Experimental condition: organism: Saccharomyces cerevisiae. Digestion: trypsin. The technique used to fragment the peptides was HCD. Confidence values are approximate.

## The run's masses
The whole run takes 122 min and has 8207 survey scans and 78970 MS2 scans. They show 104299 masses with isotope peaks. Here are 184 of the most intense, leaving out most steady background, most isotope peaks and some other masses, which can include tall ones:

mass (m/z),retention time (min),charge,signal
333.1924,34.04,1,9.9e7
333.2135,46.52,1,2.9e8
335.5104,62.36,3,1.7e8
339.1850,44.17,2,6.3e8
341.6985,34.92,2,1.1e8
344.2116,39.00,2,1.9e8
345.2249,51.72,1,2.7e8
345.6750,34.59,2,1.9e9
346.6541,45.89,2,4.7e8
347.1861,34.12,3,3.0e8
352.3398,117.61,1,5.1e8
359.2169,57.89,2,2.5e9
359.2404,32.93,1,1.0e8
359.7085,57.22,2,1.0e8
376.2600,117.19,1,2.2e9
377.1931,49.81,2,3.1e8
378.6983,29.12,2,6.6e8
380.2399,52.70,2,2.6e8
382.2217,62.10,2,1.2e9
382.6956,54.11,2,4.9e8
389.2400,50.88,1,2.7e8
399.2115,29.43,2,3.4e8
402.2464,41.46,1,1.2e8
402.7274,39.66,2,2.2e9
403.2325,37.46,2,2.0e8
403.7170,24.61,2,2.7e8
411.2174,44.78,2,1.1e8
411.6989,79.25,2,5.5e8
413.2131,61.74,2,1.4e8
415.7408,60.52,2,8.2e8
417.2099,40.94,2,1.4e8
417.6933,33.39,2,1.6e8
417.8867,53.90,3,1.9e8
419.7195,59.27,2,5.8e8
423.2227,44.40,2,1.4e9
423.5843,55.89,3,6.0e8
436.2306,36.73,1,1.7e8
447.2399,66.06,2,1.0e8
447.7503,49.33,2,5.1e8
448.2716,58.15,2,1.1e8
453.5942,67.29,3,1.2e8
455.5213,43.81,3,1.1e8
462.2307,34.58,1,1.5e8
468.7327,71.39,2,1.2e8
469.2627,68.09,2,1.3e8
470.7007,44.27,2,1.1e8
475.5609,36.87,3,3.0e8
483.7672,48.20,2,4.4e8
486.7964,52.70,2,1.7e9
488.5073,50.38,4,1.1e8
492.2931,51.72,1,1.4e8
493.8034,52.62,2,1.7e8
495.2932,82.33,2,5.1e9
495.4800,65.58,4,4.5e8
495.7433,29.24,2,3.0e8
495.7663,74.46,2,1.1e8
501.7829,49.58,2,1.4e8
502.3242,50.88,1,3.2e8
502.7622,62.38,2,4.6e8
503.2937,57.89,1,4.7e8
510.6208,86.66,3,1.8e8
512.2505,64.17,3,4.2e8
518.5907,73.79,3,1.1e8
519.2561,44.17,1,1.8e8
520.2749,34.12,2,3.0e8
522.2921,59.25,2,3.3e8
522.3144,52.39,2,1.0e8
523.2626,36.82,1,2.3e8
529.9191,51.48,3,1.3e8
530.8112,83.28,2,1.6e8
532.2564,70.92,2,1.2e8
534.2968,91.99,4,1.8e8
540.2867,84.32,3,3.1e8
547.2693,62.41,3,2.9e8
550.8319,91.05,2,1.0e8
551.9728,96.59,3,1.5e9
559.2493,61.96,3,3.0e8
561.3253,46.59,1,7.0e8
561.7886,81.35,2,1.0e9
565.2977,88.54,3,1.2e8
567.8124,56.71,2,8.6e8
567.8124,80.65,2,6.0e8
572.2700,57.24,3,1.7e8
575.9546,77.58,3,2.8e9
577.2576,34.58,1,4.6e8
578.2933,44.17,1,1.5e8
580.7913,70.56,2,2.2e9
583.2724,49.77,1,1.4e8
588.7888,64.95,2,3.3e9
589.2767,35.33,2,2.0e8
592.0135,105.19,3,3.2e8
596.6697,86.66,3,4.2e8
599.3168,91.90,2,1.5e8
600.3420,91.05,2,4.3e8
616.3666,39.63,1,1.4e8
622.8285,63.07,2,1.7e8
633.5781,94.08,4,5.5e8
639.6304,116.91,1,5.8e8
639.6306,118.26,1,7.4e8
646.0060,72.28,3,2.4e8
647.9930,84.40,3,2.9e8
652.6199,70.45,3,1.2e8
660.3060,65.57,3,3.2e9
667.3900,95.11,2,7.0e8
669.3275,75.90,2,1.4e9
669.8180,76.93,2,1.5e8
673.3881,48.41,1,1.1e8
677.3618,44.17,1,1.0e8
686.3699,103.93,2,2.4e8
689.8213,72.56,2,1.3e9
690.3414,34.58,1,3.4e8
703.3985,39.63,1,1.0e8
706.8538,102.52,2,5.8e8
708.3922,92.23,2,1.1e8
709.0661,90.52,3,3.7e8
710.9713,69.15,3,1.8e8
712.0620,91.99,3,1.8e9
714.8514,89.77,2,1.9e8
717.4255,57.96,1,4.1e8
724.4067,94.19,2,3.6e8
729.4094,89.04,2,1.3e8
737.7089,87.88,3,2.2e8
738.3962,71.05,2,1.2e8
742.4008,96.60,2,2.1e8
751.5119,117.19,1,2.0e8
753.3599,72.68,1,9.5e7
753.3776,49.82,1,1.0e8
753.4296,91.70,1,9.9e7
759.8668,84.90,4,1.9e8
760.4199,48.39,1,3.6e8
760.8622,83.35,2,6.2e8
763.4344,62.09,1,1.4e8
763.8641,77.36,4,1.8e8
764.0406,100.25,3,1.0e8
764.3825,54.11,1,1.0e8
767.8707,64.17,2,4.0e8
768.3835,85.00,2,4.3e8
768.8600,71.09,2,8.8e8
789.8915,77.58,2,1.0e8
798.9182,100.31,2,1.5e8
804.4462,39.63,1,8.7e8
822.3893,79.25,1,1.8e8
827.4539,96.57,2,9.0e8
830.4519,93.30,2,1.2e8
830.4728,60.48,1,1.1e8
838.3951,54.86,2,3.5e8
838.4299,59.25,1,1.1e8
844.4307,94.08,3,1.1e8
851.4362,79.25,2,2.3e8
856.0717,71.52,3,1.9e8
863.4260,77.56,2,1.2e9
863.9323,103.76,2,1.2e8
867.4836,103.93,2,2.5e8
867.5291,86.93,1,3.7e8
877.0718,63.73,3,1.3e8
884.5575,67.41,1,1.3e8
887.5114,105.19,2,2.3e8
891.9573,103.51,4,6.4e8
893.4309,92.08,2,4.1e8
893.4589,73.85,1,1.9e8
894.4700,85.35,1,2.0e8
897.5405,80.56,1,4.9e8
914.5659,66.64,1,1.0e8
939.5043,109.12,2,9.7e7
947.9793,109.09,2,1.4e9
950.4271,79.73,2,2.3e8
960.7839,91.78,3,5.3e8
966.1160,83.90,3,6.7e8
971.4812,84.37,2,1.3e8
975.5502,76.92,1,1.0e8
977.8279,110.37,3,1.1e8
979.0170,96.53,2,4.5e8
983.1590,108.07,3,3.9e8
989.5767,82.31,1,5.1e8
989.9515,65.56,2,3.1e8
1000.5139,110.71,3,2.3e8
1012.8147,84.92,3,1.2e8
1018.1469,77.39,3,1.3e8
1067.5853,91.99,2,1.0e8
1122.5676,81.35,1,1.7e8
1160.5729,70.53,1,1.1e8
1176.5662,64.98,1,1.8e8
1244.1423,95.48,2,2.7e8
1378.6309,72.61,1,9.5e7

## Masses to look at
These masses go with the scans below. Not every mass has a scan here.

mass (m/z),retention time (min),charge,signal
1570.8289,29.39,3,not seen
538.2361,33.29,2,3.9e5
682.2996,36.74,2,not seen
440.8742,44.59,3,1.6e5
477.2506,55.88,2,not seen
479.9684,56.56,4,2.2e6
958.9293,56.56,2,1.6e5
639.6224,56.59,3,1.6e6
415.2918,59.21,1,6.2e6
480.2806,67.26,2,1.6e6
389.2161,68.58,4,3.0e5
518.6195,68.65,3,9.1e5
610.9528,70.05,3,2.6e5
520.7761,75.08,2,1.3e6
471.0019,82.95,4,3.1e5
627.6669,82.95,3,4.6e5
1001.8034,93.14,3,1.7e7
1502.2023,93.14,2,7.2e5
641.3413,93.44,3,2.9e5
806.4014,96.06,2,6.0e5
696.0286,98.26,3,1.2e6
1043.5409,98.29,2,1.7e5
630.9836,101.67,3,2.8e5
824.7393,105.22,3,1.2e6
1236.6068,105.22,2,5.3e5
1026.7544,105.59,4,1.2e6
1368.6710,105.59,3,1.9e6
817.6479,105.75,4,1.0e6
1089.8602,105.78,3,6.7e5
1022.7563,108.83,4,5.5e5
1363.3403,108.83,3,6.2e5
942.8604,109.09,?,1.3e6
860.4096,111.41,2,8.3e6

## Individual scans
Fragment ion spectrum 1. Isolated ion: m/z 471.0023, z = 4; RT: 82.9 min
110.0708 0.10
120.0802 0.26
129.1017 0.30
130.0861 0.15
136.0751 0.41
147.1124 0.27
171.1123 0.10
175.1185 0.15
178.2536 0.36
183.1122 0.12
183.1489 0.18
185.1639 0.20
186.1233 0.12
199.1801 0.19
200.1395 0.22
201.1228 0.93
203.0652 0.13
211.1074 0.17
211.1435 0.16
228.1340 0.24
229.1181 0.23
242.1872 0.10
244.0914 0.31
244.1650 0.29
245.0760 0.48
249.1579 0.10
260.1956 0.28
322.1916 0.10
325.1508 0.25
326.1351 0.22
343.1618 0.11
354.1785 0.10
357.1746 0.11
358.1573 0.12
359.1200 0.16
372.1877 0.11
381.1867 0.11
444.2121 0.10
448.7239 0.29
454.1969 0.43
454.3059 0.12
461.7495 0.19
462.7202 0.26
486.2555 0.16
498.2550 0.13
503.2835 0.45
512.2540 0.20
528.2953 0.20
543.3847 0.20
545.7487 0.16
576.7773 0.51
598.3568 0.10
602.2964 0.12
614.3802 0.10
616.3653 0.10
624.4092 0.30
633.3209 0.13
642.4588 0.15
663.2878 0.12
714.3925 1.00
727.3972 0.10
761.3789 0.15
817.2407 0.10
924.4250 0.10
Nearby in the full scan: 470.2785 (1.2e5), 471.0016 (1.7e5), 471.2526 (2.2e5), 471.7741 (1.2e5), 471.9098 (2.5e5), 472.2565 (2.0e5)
ID: LGQSHTHYVELLNEIK (confident, 99%)
Ion assignments: Imm-H = 110.0708 | y1-H2O = 129.1017 | y1-NH3 = 130.0861 | Imm-Y = 136.0751 | y1 = 147.1124 | b2 = 171.1123 | y2-H2O = 242.1872 | y2 = 260.1956 | int LNE = 357.1746 | b7-H2O(2+) = 372.1877 | b7(2+) = 381.1867 | b8(2+) = 462.7202 | y4-NH3 = 486.2555 | b13(3+) = 498.2550 | y4 = 503.2835 | b9(2+) = 512.2540 | b10(2+) = 576.7773 | y5-H2O = 598.3568 | y5 = 616.3653 | b11(2+) = 633.3209 | b7 = 761.3789 | b8 = 924.4250

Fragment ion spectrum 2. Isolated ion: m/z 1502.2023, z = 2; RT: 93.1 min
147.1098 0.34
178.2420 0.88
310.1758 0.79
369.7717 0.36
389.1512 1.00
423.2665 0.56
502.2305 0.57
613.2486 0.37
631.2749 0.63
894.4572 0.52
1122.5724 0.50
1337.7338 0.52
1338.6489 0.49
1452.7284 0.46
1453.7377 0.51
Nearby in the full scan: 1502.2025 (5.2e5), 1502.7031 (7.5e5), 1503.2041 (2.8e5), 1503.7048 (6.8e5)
ID: VC[+71.0371]DIEYEQLC[+71.0371]NVDSKDINEDILYK (fairly confident, 90%)
Ion assignments: y2 = 310.1758 | b3 = 389.1512 | y3 = 423.2665 | b4 = 502.2305 | b5 = 631.2749 | y7 = 894.4572 | y9 = 1122.5724 | y12 = 1452.7284 | y12+i = 1453.7377

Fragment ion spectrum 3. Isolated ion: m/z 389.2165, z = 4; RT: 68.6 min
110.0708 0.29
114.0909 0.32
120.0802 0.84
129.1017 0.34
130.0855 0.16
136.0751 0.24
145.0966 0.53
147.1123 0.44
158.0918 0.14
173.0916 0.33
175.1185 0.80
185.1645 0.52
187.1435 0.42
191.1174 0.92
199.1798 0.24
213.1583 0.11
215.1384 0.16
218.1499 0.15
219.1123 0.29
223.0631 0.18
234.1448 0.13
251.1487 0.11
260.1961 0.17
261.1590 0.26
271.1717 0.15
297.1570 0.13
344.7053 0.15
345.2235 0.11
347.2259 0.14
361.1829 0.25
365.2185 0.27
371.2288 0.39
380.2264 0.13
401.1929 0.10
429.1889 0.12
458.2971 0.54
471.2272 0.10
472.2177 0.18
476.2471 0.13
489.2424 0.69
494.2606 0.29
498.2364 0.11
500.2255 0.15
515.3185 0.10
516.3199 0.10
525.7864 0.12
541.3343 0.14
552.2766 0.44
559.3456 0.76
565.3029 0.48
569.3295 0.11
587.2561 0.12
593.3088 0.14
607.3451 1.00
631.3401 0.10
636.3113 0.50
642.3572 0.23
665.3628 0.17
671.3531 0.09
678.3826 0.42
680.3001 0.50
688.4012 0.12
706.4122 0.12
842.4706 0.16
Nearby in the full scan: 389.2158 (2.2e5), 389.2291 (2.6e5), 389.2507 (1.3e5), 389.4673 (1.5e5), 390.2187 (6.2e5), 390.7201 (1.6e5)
ID: LVSGFHASIGTHLSK (confident, 99%)
Ion assignments: Imm-H = 110.0708 | Imm-F = 120.0802 | y1-H2O = 129.1017 | y1-NH3 = 130.0855 | y1 = 147.1123 | a2 = 185.1645 | b2 = 213.1583 | y2 = 234.1448 | y3 = 347.2259 | b10-H2O(2+) = 476.2471 | y10(2+) = 525.7864 | y6 = 642.3572 | y13(2+) = 671.3531 | y8 = 842.4706

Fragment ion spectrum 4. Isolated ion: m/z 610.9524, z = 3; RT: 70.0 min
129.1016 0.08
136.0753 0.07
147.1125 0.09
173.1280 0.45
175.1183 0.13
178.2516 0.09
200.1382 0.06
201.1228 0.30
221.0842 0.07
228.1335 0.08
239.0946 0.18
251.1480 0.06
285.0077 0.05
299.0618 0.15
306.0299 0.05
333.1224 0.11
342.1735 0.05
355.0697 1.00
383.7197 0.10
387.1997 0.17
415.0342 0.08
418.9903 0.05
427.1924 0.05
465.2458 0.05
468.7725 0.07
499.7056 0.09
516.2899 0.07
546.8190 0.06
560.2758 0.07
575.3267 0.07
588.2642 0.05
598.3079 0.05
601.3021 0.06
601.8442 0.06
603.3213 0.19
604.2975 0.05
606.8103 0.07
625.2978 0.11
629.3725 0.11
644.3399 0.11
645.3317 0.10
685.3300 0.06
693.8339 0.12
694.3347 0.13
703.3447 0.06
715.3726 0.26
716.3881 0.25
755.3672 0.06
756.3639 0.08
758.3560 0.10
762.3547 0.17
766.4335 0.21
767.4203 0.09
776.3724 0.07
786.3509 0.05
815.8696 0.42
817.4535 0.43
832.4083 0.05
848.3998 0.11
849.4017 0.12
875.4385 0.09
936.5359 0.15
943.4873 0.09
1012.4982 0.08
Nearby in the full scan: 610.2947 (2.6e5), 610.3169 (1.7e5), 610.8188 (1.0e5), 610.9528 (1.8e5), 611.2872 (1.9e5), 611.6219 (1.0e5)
ID: SLDEC[+71.0371]SLHLHGYTER (fairly confident, 90%)
Ion assignments: Imm-Y = 136.0753 | a2 = 173.1280 | y1 = 175.1183 | b2 = 201.1228 | y3-H2O = 387.1997 | y10(2+) = 606.8103 | y5 = 625.2978 | y11(2+) = 693.8339 | y11(2+)+i = 694.3347 | y12(2+) = 758.3560 | y6 = 762.3547 | y13(2+) = 815.8696 | y7 = 875.4385 | y8 = 1012.4982

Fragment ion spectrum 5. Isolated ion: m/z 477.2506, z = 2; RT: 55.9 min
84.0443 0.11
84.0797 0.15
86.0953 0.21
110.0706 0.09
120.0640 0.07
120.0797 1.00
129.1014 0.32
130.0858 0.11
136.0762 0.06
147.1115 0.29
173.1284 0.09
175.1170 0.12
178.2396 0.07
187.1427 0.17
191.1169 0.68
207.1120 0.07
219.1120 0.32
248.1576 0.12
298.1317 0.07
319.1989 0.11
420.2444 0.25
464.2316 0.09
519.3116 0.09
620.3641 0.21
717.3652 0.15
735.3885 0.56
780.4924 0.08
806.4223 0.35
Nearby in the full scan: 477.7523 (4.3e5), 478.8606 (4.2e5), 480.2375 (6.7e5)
ID: FADTVTATK (confident, 99%)
Ion assignments: Imm-K-NH3 = 84.0797 | Imm-F = 120.0797 | y1-H2O = 129.1014 | y1-NH3 = 130.0858 | y1 = 147.1115 | a2 = 191.1169 | b2 = 219.1120 | y2 = 248.1576 | y3 = 319.1989 | y4 = 420.2444 | y5 = 519.3116 | y6 = 620.3641 | y7-H2O = 717.3652 | y7 = 735.3885 | y8 = 806.4223

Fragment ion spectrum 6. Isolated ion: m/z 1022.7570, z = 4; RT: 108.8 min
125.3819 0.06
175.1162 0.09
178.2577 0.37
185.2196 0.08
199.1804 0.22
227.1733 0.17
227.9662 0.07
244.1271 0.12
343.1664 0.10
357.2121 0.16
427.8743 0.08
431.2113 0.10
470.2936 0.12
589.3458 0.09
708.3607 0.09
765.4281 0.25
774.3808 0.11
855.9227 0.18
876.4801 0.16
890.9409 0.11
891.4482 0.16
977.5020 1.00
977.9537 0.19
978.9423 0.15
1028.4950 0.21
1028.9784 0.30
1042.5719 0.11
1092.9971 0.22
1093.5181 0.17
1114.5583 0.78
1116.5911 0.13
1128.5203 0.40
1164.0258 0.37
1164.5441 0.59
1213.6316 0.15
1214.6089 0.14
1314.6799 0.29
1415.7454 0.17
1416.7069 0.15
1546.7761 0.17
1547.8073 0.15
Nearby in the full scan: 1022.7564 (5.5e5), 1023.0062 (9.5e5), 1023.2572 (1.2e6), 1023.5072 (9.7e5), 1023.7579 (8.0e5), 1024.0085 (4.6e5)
ID: IISGVYSGVTTVELDNLAAETC[+71.0371]AYMTTVHPDYATLAAR (fairly confident, 90%)
Ion assignments: y1 = 175.1162 | a2 = 199.1804 | b2 = 227.1733 | int SGV = 244.1271 | int ISGV = 357.2121 | int TTVE = 431.2113 | b5 = 470.2936 | y13(2+) = 708.3607 | y7 = 765.4281 | b9 = 876.4801 | y16(2+) = 890.9409 | y16(2+)+i = 891.4482 | y9 = 977.5020 | y17(2+) = 977.9537 | y18(2+) = 1028.4950 | y19(2+) = 1092.9971 | y10 = 1114.5583 | y20(2+) = 1128.5203 | y21(2+) = 1164.0258 | y11 = 1213.6316 | y12 = 1314.6799 | y13 = 1415.7454 | y14 = 1546.7761

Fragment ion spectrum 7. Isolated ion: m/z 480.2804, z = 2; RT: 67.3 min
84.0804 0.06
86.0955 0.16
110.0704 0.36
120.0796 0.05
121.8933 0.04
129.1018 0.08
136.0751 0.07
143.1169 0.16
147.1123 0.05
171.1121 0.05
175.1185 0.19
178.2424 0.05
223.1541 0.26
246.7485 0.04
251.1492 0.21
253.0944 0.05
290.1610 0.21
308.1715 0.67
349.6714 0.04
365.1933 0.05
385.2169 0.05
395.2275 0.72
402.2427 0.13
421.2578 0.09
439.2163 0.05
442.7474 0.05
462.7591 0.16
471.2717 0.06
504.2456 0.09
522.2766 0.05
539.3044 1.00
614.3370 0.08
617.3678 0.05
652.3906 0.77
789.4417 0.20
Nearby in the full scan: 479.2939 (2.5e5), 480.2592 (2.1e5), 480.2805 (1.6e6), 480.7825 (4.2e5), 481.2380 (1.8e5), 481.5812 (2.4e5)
ID: GLHIHNIR (confident, 99%)
Ion assignments: Imm-L/I = 86.0955 | Imm-H = 110.0704 | a2 = 143.1169 | b2 = 171.1121 | y1 = 175.1185 | int LH-CO = 223.1541 | int LH = 251.1492 | b3-H2O = 290.1610 | b3 = 308.1715 | int IHN = 365.1933 | y3-NH3 = 385.2169 | y6(2+) = 395.2275 | y3 = 402.2427 | b4 = 421.2578 | parent-H2O(2+) = 471.2717 | y4-NH3 = 522.2766 | y4 = 539.3044 | y5 = 652.3906 | y6 = 789.4417

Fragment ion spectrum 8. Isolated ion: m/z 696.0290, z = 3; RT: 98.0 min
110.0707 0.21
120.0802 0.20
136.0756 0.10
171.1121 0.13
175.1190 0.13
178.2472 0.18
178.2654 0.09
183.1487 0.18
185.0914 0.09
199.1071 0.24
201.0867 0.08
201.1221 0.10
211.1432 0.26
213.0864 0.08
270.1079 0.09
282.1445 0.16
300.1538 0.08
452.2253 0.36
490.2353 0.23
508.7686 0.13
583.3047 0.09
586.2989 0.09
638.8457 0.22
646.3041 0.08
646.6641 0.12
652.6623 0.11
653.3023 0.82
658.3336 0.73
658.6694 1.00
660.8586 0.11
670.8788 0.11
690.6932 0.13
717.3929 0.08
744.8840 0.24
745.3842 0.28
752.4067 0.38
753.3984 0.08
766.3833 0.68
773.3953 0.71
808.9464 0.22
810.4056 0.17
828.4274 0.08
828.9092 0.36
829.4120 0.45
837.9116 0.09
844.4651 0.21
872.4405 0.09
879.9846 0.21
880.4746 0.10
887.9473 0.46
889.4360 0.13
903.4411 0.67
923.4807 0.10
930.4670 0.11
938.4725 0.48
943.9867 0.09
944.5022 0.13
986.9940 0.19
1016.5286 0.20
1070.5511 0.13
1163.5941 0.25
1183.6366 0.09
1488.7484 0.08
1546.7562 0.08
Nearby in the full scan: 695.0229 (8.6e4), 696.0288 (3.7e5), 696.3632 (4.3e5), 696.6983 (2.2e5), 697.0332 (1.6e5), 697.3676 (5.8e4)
ID: IPTTQGPDIFLHLYSNNR (confident, 99%)
Ion assignments: Imm-H = 110.0707 | Imm-F = 120.0802 | Imm-Y = 136.0756 | int PT-CO = 171.1121 | y1 = 175.1190 | a2 = 183.1487 | int PD-CO = 185.0914 | int PT = 199.1071 | b2 = 211.1432 | int PD = 213.0864 | int GPD = 270.1079 | int PTT-H2O = 282.1445 | int PTT = 300.1538 | y7(2+) = 452.2253 | y4 = 490.2353 | y8(2+) = 508.7686 | y10(2+) = 638.8457 | y5 = 653.3023 | y17(3+) = 658.3336 | y17(3+)+i = 658.6694 | b12(2+) = 660.8586 | b13(2+) = 717.3929 | y12(2+) = 744.8840 | y12(2+)+i = 745.3842 | y6 = 766.3833 | y13(2+) = 773.3953 | b8 = 810.4056 | y14-NH3(2+) = 828.9092 | y14-NH3(2+)+i = 829.4120 | y15(2+) = 887.9473 | y7 = 903.4411 | b9 = 923.4807 | y16(2+) = 938.4725 | y17(2+) = 986.9940 | y8 = 1016.5286 | b10 = 1070.5511 | y9 = 1163.5941 | b11 = 1183.6366 | y12 = 1488.7484

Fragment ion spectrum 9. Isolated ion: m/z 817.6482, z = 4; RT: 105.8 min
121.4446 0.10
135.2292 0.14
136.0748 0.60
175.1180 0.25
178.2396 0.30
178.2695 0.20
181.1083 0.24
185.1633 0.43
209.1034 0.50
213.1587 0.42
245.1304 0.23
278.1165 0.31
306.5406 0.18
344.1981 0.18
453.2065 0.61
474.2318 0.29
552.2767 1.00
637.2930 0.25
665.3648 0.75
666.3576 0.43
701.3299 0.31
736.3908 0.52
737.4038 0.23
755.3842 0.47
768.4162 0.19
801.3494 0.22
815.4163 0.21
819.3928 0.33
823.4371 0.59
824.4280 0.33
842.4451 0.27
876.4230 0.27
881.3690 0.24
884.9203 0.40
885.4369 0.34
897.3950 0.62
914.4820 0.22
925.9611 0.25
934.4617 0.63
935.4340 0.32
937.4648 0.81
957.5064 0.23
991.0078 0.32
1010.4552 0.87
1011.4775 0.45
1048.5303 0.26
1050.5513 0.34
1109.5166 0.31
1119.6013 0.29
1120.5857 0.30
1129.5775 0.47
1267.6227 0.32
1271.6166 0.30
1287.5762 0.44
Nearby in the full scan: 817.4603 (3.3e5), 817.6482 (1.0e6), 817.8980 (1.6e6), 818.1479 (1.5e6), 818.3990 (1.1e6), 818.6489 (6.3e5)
ID: HAPM(ox)ISDEIYNIVMENKDTLNSAIVYDR (confident, 99%)
Ion assignments: Imm-Y = 136.0748 | y1 = 175.1180 | a2 = 181.1083 | int IV-CO = 185.1633 | b2 = 209.1034 | int IV = 213.1587 | int IVM = 344.1981 | y3 = 453.2065 | y4 = 552.2767 | y5 = 665.3648 | y6 = 736.3908 | y7 = 823.4371 | y15-NH3(2+) = 876.4230 | y15(2+) = 884.9203 | b8 = 897.3950 | y16-NH3(2+) = 925.9611 | y16(2+) = 934.4617 | y8 = 937.4648 | y17(2+) = 991.0078 | b9 = 1010.4552 | y9 = 1050.5513 | b19(2+) = 1109.5166 | y19(2+) = 1129.5775 | b11 = 1287.5762

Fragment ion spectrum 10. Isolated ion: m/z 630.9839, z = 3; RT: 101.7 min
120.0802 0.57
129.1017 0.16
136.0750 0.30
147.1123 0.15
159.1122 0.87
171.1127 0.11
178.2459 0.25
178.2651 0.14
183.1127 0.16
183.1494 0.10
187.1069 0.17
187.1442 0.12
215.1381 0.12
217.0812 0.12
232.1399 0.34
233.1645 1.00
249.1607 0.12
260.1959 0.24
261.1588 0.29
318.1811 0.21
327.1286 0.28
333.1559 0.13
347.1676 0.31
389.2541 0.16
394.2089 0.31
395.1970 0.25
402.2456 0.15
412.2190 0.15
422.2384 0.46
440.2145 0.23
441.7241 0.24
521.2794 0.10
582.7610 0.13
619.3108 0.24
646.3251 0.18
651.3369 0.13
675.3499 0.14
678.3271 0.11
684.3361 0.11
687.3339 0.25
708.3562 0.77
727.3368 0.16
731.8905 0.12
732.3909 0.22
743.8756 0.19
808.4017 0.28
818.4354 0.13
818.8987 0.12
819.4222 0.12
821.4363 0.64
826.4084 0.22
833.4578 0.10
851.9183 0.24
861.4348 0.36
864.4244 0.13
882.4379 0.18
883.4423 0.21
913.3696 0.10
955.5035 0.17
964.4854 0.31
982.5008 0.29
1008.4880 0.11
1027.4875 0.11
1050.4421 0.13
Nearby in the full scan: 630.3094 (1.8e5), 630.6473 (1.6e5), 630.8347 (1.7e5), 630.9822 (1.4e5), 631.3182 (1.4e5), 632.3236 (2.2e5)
ID: KLDDFIEFPTYLNM(ox)K as its M+1 isotope (confident, 99%)
Ion assignments: Imm-F = 120.0802 | y1-H2O = 129.1017 | Imm-Y = 136.0750 | y1 = 147.1123 | y7(2+) = 441.7241 | y4 = 521.2794 | b5 = 619.3108 | y5 = 684.3361 | b6 = 732.3909 | y7-CH4SO = 818.4354 | b7 = 861.4348 | y7-H2O = 864.4244 | y7 = 882.4379 | y7+i = 883.4423 | b8 = 1008.4880

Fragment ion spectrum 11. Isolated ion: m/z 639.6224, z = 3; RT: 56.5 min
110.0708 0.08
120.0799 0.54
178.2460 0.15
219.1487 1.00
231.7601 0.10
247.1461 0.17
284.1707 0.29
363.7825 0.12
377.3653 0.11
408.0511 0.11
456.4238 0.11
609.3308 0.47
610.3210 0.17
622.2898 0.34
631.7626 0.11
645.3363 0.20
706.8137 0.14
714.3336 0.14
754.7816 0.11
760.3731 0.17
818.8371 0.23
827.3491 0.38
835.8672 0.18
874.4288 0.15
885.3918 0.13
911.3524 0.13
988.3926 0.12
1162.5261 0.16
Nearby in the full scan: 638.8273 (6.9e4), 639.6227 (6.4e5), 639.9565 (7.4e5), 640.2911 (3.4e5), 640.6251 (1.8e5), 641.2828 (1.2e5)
ID: FVQDHQSSNNDDVFHK (fairly confident, 90%)
Ion assignments: Imm-H = 110.0708 | Imm-F = 120.0799 | a2 = 219.1487 | b2 = 247.1461 | y2 = 284.1707 | y5 = 645.3363 | y12(2+) = 714.3336 | y6 = 760.3731 | y14-NH3(2+) = 827.3491 | y14(2+) = 835.8672 | y7 = 874.4288 | y15(2+) = 885.3918 | y10 = 1162.5261

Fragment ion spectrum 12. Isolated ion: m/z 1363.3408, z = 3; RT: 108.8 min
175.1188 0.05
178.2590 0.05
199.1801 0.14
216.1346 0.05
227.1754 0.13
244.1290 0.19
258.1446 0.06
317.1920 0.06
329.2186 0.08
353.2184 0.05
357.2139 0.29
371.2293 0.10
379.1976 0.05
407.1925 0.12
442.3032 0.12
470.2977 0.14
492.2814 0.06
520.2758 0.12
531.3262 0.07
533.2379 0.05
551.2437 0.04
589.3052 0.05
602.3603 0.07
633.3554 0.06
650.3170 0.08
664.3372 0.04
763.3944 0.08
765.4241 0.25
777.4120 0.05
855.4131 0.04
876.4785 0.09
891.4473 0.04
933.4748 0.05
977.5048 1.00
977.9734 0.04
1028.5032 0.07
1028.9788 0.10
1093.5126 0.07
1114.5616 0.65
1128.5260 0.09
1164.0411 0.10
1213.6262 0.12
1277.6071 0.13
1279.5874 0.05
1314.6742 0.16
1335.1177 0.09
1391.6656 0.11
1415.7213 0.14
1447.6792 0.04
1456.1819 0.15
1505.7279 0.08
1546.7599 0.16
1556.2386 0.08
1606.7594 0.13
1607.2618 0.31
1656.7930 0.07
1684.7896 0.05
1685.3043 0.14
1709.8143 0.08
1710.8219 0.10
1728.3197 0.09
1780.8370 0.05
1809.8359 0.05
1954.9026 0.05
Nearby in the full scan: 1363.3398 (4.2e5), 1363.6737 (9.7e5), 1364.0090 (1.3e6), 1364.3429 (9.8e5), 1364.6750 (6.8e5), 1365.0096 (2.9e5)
The same neutral mass as scan 6, in a different charge state and at about the same time. Recurring here: that scan's y10, y11, y12, y13, y14, y17(2+), y20(2+) and y21(2+).
ID: IISGVYSGVTTVELDNLAAETC[+71.0371]AYMTTVHPDYATLAAR (fairly confident, 90%)
Ion assignments: y1 = 175.1188 | a2 = 199.1801 | b2 = 227.1754 | int SGV = 244.1290 | int ISG = 258.1446 | y3 = 317.1920 | b4-H2O = 353.2184 | int ISGV = 357.2139 | b4 = 371.2293 | int SGVY = 407.1925 | a5 = 442.3032 | b5 = 470.2977 | y5 = 531.3262 | y6 = 602.3603 | b6 = 633.3554 | y7 = 765.4241 | b8 = 777.4120 | y15(2+) = 855.4131 | b9 = 876.4785 | y9 = 977.5048 | y17(2+) = 977.9734 | y10 = 1114.5616 | y20(2+) = 1128.5260 | y21(2+) = 1164.0411 | y11 = 1213.6262 | y23(2+) = 1277.6071 | y12 = 1314.6742 | y24(2+) = 1335.1177 | y25(2+) = 1391.6656 | y13 = 1415.7213 | y26-NH3(2+) = 1447.6792 | y26(2+) = 1456.1819 | y27(2+) = 1505.7279 | y14 = 1546.7599 | b29(2+) = 1556.2386 | y29(2+) = 1606.7594 | y29(2+)+i = 1607.2618 | y31(2+) = 1684.7896 | y31(2+)+i = 1685.3043 | y15 = 1709.8143 | y15+i = 1710.8219 | y32(2+) = 1728.3197 | y16 = 1780.8370 | y33(2+) = 1809.8359 | y17 = 1954.9026

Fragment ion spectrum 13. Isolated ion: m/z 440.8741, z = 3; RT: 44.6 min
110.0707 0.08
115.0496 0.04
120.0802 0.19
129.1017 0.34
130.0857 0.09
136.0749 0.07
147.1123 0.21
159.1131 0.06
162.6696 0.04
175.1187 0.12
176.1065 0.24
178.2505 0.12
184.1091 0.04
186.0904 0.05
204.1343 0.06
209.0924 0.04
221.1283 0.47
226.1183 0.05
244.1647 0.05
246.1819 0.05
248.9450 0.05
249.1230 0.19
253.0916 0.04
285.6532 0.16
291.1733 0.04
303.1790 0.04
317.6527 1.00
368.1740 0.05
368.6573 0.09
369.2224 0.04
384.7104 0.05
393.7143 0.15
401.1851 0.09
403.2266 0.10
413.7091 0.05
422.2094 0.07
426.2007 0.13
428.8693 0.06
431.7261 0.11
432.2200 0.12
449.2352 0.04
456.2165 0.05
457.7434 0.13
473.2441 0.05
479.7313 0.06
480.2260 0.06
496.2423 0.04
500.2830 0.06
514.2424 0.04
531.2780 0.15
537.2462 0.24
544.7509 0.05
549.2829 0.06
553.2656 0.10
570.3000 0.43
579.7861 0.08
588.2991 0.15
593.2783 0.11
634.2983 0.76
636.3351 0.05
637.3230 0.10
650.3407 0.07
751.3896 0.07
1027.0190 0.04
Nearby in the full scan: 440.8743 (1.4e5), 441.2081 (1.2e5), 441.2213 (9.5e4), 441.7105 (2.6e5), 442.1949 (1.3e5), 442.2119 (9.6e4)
ID: GGTFDHIHDGHK (fairly confident, 90%)
Ion assignments: Imm-H = 110.0707 | b2 = 115.0496 | Imm-F = 120.0802 | y1-H2O = 129.1017 | y1-NH3 = 130.0857 | y1 = 147.1123 | y7-NH3(2+) = 413.7091 | y7(2+) = 422.2094 | y4 = 456.2165 | y8(2+) = 479.7313 | y9-NH3(2+) = 544.7509 | y9(2+) = 553.2656 | y5 = 593.2783

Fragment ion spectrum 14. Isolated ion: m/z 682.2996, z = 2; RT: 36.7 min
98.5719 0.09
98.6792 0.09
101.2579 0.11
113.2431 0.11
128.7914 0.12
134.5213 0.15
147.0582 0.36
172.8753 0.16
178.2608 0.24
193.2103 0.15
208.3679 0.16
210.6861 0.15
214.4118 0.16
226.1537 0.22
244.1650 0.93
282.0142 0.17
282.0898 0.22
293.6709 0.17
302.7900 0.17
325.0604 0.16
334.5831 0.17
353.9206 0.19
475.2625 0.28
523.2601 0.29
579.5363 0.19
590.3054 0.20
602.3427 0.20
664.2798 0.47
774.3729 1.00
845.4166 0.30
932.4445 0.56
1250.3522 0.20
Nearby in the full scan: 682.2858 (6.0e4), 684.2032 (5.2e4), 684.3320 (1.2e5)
ID: DAAC[+71.0371]SAPSN[+0.9840]GDRK (leaning, 70%)
Ion assignments: y4 = 475.2625 | y7 = 774.3729 | y8 = 845.4166 | y9 = 932.4445

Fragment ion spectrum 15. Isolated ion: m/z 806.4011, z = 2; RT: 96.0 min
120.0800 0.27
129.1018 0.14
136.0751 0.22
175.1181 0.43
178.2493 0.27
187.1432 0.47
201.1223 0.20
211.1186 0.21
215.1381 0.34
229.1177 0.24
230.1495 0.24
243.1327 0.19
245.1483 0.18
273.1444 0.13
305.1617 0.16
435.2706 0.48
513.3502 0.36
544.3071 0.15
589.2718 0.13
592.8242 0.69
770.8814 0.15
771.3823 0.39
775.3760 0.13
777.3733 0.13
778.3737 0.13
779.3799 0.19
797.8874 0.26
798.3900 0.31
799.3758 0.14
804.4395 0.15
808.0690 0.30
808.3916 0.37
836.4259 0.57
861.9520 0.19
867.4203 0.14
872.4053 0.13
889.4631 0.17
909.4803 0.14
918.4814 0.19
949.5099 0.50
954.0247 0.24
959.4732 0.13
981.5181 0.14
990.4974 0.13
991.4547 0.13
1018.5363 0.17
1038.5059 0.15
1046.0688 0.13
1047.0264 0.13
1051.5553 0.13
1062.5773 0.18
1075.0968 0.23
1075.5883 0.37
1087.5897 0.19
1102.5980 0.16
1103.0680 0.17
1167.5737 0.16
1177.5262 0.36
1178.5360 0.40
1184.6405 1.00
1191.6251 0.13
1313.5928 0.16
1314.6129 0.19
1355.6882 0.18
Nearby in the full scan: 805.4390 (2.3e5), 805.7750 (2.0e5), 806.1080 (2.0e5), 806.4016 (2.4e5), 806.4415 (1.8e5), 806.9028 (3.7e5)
ID: not identified

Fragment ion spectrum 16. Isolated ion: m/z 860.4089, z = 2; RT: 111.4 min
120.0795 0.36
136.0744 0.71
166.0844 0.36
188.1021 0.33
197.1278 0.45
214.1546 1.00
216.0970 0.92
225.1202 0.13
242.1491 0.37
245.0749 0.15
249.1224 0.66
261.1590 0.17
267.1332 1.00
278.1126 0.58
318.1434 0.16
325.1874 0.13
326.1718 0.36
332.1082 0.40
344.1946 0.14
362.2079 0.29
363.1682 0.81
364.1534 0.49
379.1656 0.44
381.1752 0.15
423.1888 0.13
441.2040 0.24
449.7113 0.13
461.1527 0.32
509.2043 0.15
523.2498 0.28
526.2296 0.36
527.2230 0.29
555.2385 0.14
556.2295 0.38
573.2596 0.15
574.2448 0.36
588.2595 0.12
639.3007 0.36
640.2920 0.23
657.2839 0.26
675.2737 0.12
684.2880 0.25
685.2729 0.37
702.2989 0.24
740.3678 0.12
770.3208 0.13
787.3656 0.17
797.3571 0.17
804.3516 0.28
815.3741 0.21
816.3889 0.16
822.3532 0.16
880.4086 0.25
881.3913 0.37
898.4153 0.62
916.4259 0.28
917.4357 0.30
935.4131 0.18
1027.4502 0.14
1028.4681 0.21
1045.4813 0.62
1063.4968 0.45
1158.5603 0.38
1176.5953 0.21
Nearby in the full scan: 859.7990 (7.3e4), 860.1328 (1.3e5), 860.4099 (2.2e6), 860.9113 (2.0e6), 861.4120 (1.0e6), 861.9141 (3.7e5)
ID: QITDDELTFLYNTF (confident, 99%)
Ion assignments: Imm-F = 120.0795 | Imm-Y = 136.0744 | y1 = 166.0844 | int NT-CO = 188.1021 | a2 = 214.1546 | int NT = 216.0970 | b2-NH3 = 225.1202 | b2 = 242.1491 | int DE = 245.0749 | y2-H2O = 249.1224 | int FL = 261.1590 | y2 = 267.1332 | int YN = 278.1126 | b3-H2O = 325.1874 | b3-NH3 = 326.1718 | int TDD = 332.1082 | int LTF-H2O = 344.1946 | int LTF = 362.2079 | y3-H2O = 363.1682 | y3-NH3 = 364.1534 | y3 = 381.1752 | b4-NH3 = 441.2040 | int TDDE = 461.1527 | y4-H2O = 526.2296 | y4-NH3 = 527.2230 | b5-H2O = 555.2385 | b5-NH3 = 556.2295 | b5 = 573.2596 | y5-NH3 = 640.2920 | b6-H2O = 684.2880 | b6-NH3 = 685.2729 | b6 = 702.2989 | y6-NH3 = 787.3656 | b7-H2O = 797.3571 | b7 = 815.3741 | b8-H2O = 898.4153 | b8 = 916.4259 | b8+i = 917.4357 | b9-H2O = 1045.4813 | b9 = 1063.4968 | b10-H2O = 1158.5603 | b10 = 1176.5953

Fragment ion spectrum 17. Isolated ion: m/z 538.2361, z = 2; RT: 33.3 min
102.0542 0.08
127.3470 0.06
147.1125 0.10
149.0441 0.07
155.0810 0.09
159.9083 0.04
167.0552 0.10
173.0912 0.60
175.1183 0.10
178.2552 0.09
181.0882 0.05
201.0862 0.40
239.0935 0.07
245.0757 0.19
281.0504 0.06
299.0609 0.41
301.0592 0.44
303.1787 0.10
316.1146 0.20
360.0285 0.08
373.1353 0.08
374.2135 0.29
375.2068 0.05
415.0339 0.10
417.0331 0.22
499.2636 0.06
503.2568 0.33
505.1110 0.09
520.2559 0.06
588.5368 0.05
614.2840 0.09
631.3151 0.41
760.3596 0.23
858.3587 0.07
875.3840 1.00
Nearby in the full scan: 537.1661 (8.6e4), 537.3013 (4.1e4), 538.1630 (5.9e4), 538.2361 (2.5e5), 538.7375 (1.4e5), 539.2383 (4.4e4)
ID: AEDEQEAQR (confident, 99%)
Ion assignments: Imm-E = 102.0542 | a2 = 173.0912 | y1 = 175.1183 | b2 = 201.0862 | int ED = 245.0757 | y2 = 303.1787 | b3 = 316.1146 | int DEQ = 373.1353 | y3 = 374.2135 | y4 = 503.2568 | y5-NH3 = 614.2840 | y5 = 631.3151 | y6 = 760.3596 | y7-NH3 = 858.3587 | y7 = 875.3840

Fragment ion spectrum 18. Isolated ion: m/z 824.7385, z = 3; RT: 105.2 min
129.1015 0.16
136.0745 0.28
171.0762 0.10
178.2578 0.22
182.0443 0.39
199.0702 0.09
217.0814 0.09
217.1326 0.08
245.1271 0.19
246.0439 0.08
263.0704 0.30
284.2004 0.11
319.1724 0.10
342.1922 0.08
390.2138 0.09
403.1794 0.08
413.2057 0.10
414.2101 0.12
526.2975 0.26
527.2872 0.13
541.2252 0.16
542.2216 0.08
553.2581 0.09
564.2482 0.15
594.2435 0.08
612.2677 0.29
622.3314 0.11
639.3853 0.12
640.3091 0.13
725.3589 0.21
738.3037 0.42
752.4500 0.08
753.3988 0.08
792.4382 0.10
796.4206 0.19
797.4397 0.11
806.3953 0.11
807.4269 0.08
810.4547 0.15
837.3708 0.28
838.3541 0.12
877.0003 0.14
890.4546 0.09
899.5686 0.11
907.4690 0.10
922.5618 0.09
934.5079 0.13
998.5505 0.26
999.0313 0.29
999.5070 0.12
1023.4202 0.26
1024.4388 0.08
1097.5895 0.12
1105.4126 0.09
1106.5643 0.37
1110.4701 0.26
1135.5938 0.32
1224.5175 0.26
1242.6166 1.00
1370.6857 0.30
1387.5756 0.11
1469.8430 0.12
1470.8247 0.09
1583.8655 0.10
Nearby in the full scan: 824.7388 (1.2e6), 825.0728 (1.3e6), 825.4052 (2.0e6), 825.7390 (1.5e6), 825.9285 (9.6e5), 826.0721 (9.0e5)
ID: AVQNIILGIYYNSGEVC[+71.0371]C[+71.0371]AGSR (fairly confident, 90%)
Ion assignments: Imm-Y = 136.0745 | y2-NH3 = 245.1271 | y3 = 319.1724 | y4 = 390.2138 | b5 = 526.2975 | y5 = 564.2482 | b6 = 639.3853 | y6 = 738.3037 | y7 = 837.3708 | b9 = 922.5618 | y9 = 1023.4202 | y10 = 1110.4701 | y11 = 1224.5175 | y12 = 1387.5756

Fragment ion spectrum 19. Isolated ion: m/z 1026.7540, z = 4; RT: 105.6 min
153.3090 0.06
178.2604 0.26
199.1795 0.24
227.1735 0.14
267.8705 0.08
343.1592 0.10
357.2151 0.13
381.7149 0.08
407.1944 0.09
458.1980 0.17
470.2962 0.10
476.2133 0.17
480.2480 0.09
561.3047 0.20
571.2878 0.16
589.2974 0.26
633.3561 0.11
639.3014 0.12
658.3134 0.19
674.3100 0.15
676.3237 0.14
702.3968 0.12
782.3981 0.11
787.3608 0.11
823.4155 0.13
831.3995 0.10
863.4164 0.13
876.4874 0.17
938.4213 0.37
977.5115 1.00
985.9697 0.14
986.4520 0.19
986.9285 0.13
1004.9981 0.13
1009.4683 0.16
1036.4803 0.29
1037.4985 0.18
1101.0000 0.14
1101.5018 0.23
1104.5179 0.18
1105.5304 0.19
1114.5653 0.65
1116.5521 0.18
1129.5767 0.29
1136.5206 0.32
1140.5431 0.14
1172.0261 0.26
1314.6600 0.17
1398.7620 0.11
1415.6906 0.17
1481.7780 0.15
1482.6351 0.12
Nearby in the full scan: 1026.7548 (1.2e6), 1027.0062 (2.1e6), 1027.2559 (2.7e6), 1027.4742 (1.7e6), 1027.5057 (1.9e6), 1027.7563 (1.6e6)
Against scan 12, the neutral mass is about 15.99 Da heavier. The peaks in common include scan 12's b2, b5, b6, b9, y10 and y12. Moved by the same mass, divided by the ion's charge: scan 12's y15(2+) to 863.4164, y17(2+) to 985.9697, y20(2+) to 1136.5206, y21(2+) to 1172.0261.
ID: IISGVYSGVTTVELDNLAAETC[+71.0371]AYM[+15.9949]TTVHPDYATLAAR (fairly confident, 90%)
Ion assignments: a2 = 199.1795 | b2 = 227.1735 | int LDN = 343.1592 | int ISGV = 357.2151 | int SGVY = 407.1944 | b5 = 470.2962 | y9-H2O(2+) = 480.2480 | b6 = 633.3561 | y15(2+) = 863.4164 | b9 = 876.4874 | b10 = 977.5115 | y17(2+) = 985.9697 | y27(3+) = 1009.4683 | y18(2+) = 1036.4803 | y19(2+) = 1101.0000 | y19(2+)+i = 1101.5018 | y20-CH4SO(2+) = 1104.5179 | y10 = 1114.5653 | y20(2+) = 1136.5206 | y21(2+) = 1172.0261 | y12 = 1314.6600

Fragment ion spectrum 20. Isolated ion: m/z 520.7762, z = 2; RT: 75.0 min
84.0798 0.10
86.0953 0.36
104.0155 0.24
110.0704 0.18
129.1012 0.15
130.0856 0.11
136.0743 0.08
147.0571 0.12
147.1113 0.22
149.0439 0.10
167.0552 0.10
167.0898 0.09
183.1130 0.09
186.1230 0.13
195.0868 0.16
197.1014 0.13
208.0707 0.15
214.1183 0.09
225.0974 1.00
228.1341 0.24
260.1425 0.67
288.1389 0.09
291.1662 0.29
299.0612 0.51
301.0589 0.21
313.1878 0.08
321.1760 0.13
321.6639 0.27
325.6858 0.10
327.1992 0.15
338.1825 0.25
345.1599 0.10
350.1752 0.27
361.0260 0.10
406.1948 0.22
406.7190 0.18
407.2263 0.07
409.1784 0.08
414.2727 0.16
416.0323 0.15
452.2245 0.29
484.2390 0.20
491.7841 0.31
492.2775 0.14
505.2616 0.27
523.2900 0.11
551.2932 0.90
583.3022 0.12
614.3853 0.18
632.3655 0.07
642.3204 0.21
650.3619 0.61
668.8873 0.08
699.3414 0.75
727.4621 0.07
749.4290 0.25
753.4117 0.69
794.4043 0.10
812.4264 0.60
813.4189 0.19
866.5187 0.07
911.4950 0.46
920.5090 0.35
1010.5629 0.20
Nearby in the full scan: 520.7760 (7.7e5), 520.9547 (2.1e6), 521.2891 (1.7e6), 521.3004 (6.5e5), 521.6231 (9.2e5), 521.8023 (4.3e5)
ID: C[+71.0371]LGLVYSSK (fairly confident, 90%)
Ion assignments: Imm-K-NH3 = 84.0798 | Imm-L/I = 86.0953 | y1-H2O = 129.1012 | y1-NH3 = 130.0856 | Imm-Y = 136.0743 | a1 = 147.0571 | y1 = 147.1113 | a2 = 260.1425 | b2 = 288.1389 | y3 = 321.1760 | b3 = 345.1599 | y4 = 484.2390 | y5 = 583.3022 | y7 = 753.4117

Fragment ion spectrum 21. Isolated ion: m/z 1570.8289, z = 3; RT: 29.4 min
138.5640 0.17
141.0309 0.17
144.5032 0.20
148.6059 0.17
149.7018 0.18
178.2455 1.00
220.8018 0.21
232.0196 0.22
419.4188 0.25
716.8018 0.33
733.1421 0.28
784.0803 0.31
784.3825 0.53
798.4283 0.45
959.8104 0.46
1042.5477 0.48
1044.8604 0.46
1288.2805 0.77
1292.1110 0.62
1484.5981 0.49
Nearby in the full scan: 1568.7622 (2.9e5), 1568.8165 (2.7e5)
ID: unassigned

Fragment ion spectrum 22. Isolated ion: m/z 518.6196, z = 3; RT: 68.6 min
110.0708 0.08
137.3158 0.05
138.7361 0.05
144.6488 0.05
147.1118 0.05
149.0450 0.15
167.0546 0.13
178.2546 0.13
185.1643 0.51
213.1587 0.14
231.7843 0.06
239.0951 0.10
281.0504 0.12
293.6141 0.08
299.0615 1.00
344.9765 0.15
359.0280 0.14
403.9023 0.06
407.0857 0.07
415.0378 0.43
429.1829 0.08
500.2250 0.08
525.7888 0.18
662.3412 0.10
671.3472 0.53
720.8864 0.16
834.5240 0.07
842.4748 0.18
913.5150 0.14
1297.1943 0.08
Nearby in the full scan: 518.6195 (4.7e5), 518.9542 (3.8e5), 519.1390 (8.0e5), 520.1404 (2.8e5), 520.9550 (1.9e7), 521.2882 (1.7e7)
Same neutral mass as scan 3, in a different charge state and at about the same time. Shared peaks include scan 3's b2, y1, y8, y10(2+) and y13(2+).
ID: LVSGFHASIGTHLSK (fairly confident, 90%)
Ion assignments: Imm-H = 110.0708 | y1 = 147.1118 | a2 = 185.1643 | b2 = 213.1587 | y10(2+) = 525.7888 | y13-H2O(2+) = 662.3412 | y13(2+) = 671.3472 | y14(2+) = 720.8864 | y8 = 842.4748 | y9 = 913.5150

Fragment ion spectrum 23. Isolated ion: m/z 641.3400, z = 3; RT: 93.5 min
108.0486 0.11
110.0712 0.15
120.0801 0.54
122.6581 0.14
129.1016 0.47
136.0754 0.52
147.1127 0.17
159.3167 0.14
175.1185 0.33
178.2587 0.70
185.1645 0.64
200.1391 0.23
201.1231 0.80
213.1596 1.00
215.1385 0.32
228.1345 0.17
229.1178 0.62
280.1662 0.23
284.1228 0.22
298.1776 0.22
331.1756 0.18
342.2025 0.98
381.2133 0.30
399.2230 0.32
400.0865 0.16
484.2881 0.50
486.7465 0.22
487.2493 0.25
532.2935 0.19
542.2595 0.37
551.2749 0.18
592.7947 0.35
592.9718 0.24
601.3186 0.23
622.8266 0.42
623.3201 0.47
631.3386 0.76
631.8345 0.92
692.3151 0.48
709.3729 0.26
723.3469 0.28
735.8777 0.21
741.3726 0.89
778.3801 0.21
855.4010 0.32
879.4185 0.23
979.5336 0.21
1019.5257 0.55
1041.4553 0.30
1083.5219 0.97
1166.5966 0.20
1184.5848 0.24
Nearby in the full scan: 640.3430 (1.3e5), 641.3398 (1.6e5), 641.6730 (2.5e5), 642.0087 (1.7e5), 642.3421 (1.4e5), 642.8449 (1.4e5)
ID: VLEVPSITPGELHDLM(ox)R (fairly confident, 90%)
Ion assignments: Imm-H = 110.0712 | y1 = 175.1185 | a2 = 185.1645 | b2 = 213.1596 | int PSI-H2O = 280.1662 | int PGE = 284.1228 | int PSI = 298.1776 | b3 = 342.2025 | int PSIT = 399.2230 | y9(2+) = 542.2595 | y10(2+) = 592.7947 | y13-CH4SO(2+) = 709.3729 | y13(2+) = 741.3726 | y9-CH4SO = 1019.5257 | y9 = 1083.5219 | y10 = 1184.5848

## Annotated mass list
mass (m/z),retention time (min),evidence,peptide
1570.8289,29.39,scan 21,no label
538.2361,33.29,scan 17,AEDEQEAQR
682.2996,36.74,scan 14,DAAC[+71.0371]SAPSN[+0.9840]GDRK (uncertain)
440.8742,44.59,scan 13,GGTFDHIHDGHK
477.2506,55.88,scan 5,FADTVTATK
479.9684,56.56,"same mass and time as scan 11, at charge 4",FVQDHQSSNNDDVFHK
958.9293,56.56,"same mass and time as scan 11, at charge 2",FVQDHQSSNNDDVFHK
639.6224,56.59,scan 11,FVQDHQSSNNDDVFHK
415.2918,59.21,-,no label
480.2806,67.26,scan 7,GLHIHNIR
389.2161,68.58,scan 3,LVSGFHASIGTHLSK
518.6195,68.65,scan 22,LVSGFHASIGTHLSK
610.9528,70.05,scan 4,SLDEC[+71.0371]SLHLHGYTER
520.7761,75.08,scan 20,C[+71.0371]LGLVYSSK
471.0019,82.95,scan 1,LGQSHTHYVELLNEIK
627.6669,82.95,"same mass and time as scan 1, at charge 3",LGQSHTHYVELLNEIK
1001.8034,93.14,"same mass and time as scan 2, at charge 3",VC[+71.0371]DIEYEQLC[+71.0371]NVDSKDINEDILYK
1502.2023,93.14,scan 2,VC[+71.0371]DIEYEQLC[+71.0371]NVDSKDINEDILYK
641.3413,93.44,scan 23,VLEVPSITPGELHDLM(ox)R
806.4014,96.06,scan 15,no label
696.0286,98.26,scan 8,IPTTQGPDIFLHLYSNNR
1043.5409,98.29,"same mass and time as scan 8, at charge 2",IPTTQGPDIFLHLYSNNR
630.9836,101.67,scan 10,KLDDFIEFPTYLNM(ox)K as its M+1 isotope
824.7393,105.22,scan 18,AVQNIILGIYYNSGEVC[+71.0371]C[+71.0371]AGSR
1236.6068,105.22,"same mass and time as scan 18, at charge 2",AVQNIILGIYYNSGEVC[+71.0371]C[+71.0371]AGSR
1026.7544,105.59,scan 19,IISGVYSGVTTVELDNLAAETC[+71.0371]AYM[+15.9949]TTVHPDYATLAAR
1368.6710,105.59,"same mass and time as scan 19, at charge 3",IISGVYSGVTTVELDNLAAETC[+71.0371]AYM[+15.9949]TTVHPDYATLAAR
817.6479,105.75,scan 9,HAPM(ox)ISDEIYNIVMENKDTLNSAIVYDR
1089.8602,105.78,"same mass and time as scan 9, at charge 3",HAPM(ox)ISDEIYNIVMENKDTLNSAIVYDR
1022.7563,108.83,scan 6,IISGVYSGVTTVELDNLAAETC[+71.0371]AYMTTVHPDYATLAAR
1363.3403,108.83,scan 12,IISGVYSGVTTVELDNLAAETC[+71.0371]AYMTTVHPDYATLAAR
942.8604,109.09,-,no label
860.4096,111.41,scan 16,QITDDELTFLYNTF